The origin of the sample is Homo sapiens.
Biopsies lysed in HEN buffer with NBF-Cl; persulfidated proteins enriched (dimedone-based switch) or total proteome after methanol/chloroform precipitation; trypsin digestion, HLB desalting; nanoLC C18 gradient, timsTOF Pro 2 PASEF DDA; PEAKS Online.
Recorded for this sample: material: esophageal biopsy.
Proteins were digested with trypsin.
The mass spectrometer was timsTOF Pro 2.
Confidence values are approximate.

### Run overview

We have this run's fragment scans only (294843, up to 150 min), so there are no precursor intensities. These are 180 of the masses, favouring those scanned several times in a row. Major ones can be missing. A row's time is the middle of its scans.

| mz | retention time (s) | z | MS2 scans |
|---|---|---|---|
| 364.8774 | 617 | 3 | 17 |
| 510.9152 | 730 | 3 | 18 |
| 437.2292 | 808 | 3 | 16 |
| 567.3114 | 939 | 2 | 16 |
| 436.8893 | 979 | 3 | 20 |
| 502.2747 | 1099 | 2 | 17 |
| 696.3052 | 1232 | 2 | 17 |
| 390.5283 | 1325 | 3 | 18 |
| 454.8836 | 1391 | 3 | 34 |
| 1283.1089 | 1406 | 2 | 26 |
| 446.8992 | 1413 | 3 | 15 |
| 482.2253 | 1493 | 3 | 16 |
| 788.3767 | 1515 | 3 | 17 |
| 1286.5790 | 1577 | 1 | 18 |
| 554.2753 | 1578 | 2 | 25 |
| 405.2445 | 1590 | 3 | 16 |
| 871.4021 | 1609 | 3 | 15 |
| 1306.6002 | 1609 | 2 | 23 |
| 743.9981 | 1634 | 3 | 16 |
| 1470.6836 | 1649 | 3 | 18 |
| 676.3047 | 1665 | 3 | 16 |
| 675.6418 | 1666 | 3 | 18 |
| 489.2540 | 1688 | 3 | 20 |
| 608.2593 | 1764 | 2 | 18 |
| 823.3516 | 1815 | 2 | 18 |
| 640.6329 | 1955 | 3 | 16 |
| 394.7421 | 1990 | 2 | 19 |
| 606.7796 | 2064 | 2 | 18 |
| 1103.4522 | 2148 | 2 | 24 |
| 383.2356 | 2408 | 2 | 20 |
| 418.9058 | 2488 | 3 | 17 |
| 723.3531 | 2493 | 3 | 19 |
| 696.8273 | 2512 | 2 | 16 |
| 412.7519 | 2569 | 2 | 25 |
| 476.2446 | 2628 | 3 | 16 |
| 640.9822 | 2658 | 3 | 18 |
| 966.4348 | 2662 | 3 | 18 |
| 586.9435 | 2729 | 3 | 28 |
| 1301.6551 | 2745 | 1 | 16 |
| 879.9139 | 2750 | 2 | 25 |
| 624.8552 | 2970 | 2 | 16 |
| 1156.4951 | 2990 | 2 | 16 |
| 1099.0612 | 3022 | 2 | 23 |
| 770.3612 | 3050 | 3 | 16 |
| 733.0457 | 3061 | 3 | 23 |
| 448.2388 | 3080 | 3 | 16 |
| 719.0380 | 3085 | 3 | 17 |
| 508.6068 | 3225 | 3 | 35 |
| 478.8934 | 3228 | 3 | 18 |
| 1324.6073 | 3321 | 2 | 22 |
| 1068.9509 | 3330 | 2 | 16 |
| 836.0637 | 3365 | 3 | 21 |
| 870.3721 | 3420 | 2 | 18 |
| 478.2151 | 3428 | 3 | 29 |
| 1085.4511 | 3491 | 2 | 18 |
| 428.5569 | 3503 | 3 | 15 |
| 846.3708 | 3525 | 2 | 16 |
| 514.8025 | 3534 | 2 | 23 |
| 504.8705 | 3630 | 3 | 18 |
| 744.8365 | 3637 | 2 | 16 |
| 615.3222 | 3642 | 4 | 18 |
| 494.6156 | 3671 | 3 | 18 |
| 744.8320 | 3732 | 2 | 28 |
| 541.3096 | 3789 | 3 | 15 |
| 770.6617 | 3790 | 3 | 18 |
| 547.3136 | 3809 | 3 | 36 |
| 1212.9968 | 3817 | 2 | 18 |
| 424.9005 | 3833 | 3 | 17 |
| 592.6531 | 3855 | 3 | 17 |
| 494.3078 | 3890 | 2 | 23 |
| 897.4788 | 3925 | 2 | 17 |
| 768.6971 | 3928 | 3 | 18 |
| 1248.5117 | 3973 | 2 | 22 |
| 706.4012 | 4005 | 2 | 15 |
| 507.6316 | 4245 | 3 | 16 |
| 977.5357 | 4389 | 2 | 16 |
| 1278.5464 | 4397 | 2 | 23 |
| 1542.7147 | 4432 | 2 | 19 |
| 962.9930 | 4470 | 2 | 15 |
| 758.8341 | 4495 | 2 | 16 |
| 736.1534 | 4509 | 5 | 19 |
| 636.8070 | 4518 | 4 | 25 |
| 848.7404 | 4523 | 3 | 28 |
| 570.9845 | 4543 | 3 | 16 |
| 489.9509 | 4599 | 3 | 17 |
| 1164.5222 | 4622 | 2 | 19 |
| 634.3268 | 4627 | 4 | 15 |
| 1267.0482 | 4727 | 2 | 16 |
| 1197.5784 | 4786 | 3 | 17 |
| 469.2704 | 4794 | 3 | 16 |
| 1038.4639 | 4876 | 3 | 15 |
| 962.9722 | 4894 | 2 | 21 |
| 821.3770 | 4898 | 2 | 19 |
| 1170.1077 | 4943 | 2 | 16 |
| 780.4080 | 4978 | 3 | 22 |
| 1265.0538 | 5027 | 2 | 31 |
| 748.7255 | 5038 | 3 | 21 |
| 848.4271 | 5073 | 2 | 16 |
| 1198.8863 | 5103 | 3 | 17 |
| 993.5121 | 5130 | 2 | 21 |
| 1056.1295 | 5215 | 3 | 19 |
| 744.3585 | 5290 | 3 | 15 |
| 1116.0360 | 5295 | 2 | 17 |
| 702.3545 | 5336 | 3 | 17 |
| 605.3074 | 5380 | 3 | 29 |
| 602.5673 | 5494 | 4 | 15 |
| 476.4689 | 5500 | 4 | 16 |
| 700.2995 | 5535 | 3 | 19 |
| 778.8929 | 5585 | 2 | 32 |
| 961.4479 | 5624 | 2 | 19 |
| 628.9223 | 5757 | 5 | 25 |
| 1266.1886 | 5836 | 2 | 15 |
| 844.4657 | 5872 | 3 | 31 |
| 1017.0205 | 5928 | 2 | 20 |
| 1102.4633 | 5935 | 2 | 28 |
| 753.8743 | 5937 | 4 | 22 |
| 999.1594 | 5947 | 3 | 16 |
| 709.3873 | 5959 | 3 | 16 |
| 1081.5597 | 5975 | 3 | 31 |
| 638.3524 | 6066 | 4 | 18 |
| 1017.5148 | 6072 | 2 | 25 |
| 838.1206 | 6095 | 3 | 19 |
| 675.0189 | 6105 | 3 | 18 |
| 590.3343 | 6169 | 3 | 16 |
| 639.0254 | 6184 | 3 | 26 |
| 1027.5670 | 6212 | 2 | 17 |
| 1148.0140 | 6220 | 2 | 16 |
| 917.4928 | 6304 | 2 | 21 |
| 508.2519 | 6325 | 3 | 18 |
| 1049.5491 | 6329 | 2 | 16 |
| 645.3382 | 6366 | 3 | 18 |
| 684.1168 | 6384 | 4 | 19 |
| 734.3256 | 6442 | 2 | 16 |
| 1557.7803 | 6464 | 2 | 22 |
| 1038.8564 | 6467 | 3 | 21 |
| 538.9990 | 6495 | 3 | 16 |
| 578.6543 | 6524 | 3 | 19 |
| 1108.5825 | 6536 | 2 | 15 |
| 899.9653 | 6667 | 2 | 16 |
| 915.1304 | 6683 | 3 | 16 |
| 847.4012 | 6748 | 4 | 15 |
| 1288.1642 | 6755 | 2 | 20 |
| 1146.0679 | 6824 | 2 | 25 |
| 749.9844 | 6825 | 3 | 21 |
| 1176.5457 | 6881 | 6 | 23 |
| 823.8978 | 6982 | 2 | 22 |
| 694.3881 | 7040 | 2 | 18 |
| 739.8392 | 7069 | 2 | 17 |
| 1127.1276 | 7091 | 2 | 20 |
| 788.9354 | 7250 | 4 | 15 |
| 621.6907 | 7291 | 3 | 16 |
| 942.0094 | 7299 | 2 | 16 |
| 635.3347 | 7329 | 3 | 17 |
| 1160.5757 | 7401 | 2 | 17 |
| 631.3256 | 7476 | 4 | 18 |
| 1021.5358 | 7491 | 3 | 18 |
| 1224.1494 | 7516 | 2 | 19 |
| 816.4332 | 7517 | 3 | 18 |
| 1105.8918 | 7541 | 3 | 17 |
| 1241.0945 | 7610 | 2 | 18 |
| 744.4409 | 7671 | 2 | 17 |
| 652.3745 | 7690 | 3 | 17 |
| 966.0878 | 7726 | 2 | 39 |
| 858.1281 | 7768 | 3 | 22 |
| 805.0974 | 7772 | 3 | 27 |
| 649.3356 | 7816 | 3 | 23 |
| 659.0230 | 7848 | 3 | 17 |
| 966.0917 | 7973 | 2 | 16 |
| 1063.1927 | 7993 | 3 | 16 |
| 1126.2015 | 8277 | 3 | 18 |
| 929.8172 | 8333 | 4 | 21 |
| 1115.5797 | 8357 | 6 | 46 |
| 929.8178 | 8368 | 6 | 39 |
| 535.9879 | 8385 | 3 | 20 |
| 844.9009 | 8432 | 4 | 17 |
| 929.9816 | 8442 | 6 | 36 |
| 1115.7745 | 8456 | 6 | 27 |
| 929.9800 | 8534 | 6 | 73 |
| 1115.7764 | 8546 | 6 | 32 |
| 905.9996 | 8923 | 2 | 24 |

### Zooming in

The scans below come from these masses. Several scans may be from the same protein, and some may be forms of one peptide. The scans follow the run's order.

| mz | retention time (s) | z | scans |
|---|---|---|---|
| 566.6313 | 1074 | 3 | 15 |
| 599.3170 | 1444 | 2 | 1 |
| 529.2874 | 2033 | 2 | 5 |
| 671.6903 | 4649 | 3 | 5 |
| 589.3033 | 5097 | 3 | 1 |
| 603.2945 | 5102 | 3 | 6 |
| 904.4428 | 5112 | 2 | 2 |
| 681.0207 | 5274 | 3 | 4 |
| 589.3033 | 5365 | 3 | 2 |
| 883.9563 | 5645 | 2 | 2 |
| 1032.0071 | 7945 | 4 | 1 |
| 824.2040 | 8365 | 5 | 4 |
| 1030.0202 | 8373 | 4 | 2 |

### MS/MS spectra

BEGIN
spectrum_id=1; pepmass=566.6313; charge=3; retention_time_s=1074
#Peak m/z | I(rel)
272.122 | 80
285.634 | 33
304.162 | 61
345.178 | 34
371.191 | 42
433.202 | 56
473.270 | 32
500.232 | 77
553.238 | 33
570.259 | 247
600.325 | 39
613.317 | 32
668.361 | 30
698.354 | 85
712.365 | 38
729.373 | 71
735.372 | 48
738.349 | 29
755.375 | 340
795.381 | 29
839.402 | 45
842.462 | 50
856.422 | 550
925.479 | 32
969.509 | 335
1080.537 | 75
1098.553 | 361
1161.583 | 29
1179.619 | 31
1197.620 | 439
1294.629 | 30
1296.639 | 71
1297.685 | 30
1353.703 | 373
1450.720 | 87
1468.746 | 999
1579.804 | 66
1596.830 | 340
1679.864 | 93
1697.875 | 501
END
Ranked matches:
1. TKDGVVEITGKHEER 0.99
Marked peaks:
mz,ion
304.162,y2
433.202,y3
570.259,y4
285.634,y4(2+)
698.354,y5
755.375,y6
856.422,y7
969.509,y8
1098.553,y9
1197.620,y10
1353.703,y12
1468.746,y13
1596.830,y14
345.178,b3
600.325,b6
729.373,b7
842.462,b8
553.238,y4-17
738.349,y6-17
839.402,y7-17
1080.537,y9-18
1179.619,y10-18
668.361,y12-18(2+)
1450.720,y13-18
1579.804,y14-17
1697.875,precursor
272.122,int(DGV)
371.191,int(DGVV)

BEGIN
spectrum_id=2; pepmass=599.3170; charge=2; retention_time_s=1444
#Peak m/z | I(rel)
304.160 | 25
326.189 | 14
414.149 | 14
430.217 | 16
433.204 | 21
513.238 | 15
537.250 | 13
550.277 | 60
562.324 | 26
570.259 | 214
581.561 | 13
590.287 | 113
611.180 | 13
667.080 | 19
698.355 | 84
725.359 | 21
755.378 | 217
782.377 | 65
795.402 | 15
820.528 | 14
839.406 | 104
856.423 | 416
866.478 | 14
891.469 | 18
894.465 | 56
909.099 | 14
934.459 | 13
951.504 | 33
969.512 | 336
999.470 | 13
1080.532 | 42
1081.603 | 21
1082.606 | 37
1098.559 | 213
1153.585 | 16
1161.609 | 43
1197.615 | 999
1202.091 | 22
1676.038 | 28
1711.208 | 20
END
Relative to scan 1, the neutral mass is about 500.25 Da lighter. Shared peaks include that scan's y2, y3, y4, y5, y6, y7, y8 and y9.
Ranked matches:
1. VEITGKHEER 0.99
Marked peaks:
mz,ion
304.160,y2
433.204,y3
570.259,y4
698.355,y5
755.378,y6
856.423,y7
969.512,y8
1098.559,y9
894.465,b8
839.406,y7-17
951.504,y8-18
1080.532,y9-18
1197.615,precursor

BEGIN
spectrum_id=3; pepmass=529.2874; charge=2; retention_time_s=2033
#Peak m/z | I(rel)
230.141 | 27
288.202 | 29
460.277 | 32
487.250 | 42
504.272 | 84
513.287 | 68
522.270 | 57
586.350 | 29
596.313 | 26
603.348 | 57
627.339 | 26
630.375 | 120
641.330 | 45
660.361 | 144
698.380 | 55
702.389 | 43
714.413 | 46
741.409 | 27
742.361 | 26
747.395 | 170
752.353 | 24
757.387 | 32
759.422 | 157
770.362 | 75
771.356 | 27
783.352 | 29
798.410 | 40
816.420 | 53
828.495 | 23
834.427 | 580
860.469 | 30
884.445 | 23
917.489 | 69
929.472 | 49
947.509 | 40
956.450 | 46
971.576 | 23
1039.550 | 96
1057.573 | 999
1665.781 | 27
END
Ranked matches: no peptide assigned

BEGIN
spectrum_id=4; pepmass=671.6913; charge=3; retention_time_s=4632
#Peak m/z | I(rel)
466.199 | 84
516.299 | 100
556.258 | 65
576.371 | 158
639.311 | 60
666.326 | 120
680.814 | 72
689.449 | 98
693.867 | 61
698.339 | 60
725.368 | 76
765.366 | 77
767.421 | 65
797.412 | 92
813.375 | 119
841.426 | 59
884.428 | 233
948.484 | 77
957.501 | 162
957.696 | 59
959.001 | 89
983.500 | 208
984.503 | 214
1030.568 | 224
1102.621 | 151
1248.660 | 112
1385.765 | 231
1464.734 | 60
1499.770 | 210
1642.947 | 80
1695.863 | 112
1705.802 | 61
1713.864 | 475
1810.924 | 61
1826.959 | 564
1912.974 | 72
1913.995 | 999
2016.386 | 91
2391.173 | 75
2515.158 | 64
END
Ranked matches:
1. VSLDVNHFAPDELTVKTK 0.99
Marked peaks:
mz,ion
576.371,y5
689.449,y6
1030.568,y9
1248.660,y11
1385.765,y12
1499.770,y13
1713.864,y15
1826.959,y16
1913.995,y17
957.501,y17(2+)
983.500,b9
1695.863,y15-18
948.484,y17-18(2+)
556.258,int(PDELT)
984.503,b9 13C

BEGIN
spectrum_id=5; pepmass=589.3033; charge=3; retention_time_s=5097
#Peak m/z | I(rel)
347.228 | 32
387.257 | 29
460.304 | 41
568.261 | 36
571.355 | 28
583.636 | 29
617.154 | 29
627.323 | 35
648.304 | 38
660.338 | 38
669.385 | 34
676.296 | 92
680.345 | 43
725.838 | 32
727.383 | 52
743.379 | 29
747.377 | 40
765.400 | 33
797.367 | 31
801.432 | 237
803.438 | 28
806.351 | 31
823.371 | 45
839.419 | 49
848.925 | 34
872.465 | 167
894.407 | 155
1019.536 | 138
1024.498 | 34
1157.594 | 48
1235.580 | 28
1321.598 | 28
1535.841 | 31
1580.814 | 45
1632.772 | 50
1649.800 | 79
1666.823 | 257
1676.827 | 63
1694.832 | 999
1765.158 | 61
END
Ranked matches:
1. VSLD[Dehydrated]VNHFAPDELTVK 0.20
2. VS[Dehydrated]LDVNHFAPDELTVK 0.15
Same sequence; the site is what is uncertain.
Marked peaks (top candidate):
mz,ion
347.228,y3
460.304,y4
801.432,y7
872.465,y8
1019.536,y9
1666.823,y15
747.377,b7
1649.800,y15-17
583.636,precursor-17(3+)

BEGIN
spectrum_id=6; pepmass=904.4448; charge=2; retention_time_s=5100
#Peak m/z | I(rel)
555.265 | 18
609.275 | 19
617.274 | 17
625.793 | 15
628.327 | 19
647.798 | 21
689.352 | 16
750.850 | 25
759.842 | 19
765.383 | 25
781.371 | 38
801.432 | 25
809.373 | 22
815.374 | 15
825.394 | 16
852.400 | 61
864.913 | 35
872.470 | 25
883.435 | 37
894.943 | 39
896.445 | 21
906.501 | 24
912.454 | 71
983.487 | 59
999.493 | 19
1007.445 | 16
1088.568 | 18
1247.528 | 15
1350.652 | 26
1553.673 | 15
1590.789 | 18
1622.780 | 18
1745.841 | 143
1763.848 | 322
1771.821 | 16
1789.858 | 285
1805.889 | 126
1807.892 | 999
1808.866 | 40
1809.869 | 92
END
Ranked matches:
1. VSLDVNHFAPDELTVK with an aluminium ion in place of three protons (+23.958 Da) (unlocalised) 0.40
Marked peaks:
mz,ion
825.394,y7
647.798,y11(2+)
628.327,b6
765.383,b7
912.454,b8
983.487,b9

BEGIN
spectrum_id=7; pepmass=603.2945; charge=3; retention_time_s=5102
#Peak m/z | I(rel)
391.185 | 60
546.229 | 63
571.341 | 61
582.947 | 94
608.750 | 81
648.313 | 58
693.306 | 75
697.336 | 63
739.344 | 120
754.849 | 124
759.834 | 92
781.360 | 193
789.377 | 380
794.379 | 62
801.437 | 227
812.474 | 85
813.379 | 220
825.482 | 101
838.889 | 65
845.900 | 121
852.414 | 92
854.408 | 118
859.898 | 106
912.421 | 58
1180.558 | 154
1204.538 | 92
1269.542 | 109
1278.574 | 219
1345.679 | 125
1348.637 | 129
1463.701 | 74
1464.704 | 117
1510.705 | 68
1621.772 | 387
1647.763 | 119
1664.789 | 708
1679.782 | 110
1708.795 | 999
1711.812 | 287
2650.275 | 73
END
Ranked matches: no peptide assigned

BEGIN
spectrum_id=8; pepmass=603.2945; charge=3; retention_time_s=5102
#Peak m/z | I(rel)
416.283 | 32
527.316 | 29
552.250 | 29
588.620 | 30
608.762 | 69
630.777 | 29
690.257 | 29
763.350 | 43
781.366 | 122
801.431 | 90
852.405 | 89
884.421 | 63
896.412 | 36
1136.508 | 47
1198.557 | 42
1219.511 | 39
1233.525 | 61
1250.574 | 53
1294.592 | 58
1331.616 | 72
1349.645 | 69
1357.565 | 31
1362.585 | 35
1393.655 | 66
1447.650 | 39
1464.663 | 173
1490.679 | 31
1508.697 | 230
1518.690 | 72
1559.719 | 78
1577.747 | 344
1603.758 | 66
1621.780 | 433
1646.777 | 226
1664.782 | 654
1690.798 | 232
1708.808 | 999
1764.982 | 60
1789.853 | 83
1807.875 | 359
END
Ranked matches: no reliable match

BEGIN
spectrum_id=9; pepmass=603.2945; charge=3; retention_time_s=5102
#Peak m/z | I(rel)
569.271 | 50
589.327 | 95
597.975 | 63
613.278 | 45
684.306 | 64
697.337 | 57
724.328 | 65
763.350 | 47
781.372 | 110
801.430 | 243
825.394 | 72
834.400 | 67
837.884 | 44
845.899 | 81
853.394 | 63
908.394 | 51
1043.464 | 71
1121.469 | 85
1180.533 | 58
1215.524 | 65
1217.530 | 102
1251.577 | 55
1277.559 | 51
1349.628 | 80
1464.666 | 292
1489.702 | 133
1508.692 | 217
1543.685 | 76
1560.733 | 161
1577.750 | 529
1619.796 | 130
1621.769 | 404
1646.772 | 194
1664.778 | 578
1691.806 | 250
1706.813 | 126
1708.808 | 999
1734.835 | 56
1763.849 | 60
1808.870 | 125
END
Ranked matches: no peptide assigned

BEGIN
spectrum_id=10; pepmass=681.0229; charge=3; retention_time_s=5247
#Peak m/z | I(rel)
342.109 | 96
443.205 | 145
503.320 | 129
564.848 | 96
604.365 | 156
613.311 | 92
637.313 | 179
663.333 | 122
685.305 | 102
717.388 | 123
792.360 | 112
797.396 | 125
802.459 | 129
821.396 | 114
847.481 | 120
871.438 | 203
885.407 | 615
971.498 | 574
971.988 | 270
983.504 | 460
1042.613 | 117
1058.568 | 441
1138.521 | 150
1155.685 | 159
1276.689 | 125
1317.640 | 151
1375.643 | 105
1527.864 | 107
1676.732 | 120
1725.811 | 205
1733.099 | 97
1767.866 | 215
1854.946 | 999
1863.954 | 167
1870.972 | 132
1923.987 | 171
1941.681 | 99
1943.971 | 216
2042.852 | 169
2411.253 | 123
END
Ranked matches:
1. VSLDVNHFAPDELTVK[Formyl]TK 0.30
Marked peaks:
mz,ion
503.320,y4
604.365,y5
1058.568,y9
1276.689,y11
871.438,y15(2+)
1854.946,y16
971.498,y17(2+)
983.504,b9
1923.987,y17-18

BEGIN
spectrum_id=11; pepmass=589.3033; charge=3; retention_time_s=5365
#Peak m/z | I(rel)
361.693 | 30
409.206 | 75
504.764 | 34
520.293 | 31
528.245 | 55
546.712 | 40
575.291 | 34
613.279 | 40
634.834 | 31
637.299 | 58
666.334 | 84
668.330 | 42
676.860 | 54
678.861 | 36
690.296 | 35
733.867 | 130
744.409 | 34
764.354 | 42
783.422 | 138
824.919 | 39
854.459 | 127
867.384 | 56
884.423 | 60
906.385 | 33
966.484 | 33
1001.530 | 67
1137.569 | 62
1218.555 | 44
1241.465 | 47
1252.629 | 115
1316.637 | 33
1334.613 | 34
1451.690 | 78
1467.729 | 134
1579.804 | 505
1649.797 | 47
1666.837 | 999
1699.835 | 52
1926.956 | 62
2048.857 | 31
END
Ranked matches:
1. VSLDVNHFAPDELT[Dehydrated]VK 0.15
2. VSLDVNHFAPD[Dehydrated]ELTVK 0.15
3. VSLDVNHFAPDE[Dehydrated]LTVK 0.10
Same sequence; the site is what is uncertain.
Marked peaks (top candidate):
mz,ion
783.422,y7
854.459,y8
1001.530,y9
1252.629,y11
733.867,y13(2+)
1579.804,y14
1666.837,y15
1649.797,y15-17
824.919,y15-18(2+)

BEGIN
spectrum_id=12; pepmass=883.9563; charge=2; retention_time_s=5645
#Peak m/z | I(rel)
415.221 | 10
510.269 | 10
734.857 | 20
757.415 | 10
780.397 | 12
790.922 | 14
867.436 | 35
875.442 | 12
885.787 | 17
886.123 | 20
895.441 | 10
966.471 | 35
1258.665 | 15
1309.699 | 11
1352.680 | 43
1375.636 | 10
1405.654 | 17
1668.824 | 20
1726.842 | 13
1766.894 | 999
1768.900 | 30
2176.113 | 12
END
Ranked matches:
1. VSLDVN[Ammonia-loss]HFAPDELTVK 0.35
Marked peaks:
mz,ion
510.269,y9(2+)
1352.680,y12
415.221,b4
895.441,b8
966.471,b9
867.436,a8
875.442,precursor-17(2+)
1766.894,precursor

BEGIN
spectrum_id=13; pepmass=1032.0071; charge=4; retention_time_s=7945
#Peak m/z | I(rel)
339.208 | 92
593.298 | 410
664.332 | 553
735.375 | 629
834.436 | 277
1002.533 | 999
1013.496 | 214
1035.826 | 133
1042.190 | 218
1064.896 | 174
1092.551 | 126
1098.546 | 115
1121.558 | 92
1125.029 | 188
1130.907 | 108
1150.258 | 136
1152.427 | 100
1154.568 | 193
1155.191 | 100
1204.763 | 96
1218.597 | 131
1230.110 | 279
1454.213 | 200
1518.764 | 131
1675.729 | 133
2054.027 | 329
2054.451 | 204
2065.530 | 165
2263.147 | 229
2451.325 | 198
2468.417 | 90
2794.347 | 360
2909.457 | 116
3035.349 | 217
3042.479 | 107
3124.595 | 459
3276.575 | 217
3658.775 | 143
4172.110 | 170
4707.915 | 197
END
Ranked matches:
1. LPEEW[Dioxidation]SQWLGGSSWPGYVRPLPPAAIESPAVAAPAYSR 0.10
2. LPEEWSQWLGGSSW[Dioxidation]PGYVRPLPPAAIESPAVAAPAYSR 0.10
3. LPEEWSQW[Dioxidation]LGGSSWPGYVRPLPPAAIESPAVAAPAYSR 0.10
Same sequence; the site is what is uncertain.
Marked peaks (top candidate):
mz,ion
593.298,y5
664.332,y6
735.375,y7
834.436,y8
1002.533,y10
1218.597,y12
1675.729,b14
2794.347,b25
1454.213,b26(2+)
1518.764,b27(2+)

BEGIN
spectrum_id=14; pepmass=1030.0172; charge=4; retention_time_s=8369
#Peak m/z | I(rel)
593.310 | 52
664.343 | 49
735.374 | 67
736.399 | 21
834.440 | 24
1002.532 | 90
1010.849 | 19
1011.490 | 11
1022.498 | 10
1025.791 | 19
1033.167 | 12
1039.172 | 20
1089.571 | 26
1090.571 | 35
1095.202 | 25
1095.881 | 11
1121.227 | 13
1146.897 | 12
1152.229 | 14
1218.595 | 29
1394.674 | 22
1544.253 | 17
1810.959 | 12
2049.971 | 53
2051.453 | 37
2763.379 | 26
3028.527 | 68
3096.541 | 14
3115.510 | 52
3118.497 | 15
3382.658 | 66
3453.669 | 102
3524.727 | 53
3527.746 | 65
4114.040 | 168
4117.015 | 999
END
Ranked matches:
1. LPEEWSQWLGGSSWPGYVRPLPPAAIESPAVAAPAYSR, carrying an aluminium ion in place of three protons (+23.958 Da) at an undetermined site 0.40
Marked peaks:
mz,ion
593.310,y5
664.343,y6
735.374,y7
834.440,y8
1002.532,y10
1089.571,y11
1218.595,y12
3115.510,b28
3382.658,b31
3453.669,b32
3524.727,b33
4117.015,precursor
1090.571,y11 13C

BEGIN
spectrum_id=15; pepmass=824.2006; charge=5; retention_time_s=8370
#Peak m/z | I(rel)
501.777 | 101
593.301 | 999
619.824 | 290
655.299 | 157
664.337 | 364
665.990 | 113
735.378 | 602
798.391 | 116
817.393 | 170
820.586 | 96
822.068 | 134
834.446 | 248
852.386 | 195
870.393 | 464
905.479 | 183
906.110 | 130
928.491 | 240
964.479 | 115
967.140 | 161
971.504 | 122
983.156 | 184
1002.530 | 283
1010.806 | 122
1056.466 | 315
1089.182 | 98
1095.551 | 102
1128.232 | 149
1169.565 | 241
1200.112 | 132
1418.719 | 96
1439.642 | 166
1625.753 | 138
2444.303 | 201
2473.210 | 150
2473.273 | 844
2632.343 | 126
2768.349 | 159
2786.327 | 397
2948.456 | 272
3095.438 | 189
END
Ranked matches:
1. LPEEWSQWLGGSSWPGYVRPLPPAAIESPAVAAPAYSR and an aluminium ion in place of three protons (+23.958 Da), position not fixed by the fragments 0.40
Marked peaks:
mz,ion
593.301,y5
664.337,y6
735.378,y7
834.446,y8
905.479,y9
1002.530,y10
501.777,y10(2+)
964.479,y28(3+)
2948.456,y29
655.299,b5
870.393,b7
1056.466,b8
1169.565,b9
852.386,b7-18
1439.642,b13-18
1625.753,b14-18

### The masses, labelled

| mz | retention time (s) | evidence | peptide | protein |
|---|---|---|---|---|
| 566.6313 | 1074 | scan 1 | TKDGVVEITGKHEER | HSPB1 |
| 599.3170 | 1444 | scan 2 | VEITGKHEER | HSPB1 |
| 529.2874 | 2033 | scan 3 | unknown | - |
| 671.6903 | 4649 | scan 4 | VSLDVNHFAPDELTVKTK | HSPB1 |
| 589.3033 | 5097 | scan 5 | VSLD[Dehydrated]VNHFAPDELTVK (only a guess) | HSPB1, if the peptide is right |
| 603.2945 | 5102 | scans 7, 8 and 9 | unknown | - |
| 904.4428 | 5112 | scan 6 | VSLDVNHFAPDELTVK, carrying an aluminium ion in place of three protons (+23.958 Da) at an undetermined site (only a guess) | HSPB1, if the peptide is right |
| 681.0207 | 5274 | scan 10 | VSLDVNHFAPDELTVK[Formyl]TK (only a guess) | HSPB1, if the peptide is right |
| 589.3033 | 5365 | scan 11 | VSLDVNHFAPDELT[Dehydrated]VK (only a guess) | HSPB1, if the peptide is right |
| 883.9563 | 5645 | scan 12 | VSLDVN[Ammonia-loss]HFAPDELTVK (only a guess) | HSPB1, if the peptide is right |
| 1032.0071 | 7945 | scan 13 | LPEEW[Dioxidation]SQWLGGSSWPGYVRPLPPAAIESPAVAAPAYSR (only a guess) | HSPB1, if the peptide is right |
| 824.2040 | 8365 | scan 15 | LPEEWSQWLGGSSWPGYVRPLPPAAIESPAVAAPAYSR and an aluminium ion in place of three protons (+23.958 Da), position not fixed by the fragments (only a guess) | HSPB1, if the peptide is right |
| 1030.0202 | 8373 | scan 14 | LPEEWSQWLGGSSWPGYVRPLPPAAIESPAVAAPAYSR + an aluminium ion in place of three protons (+23.958 Da) (site open) (only a guess) | HSPB1, if the peptide is right |

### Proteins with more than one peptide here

- Scans 1, 2 and 4: 3 peptides of Heat shock protein beta-1 (HSPB1, P04792). These scans cover residues 97-127 of its 205 residues. Scans 5, 6, 10, 11, 12, 13, 14 and 15 may belong here too.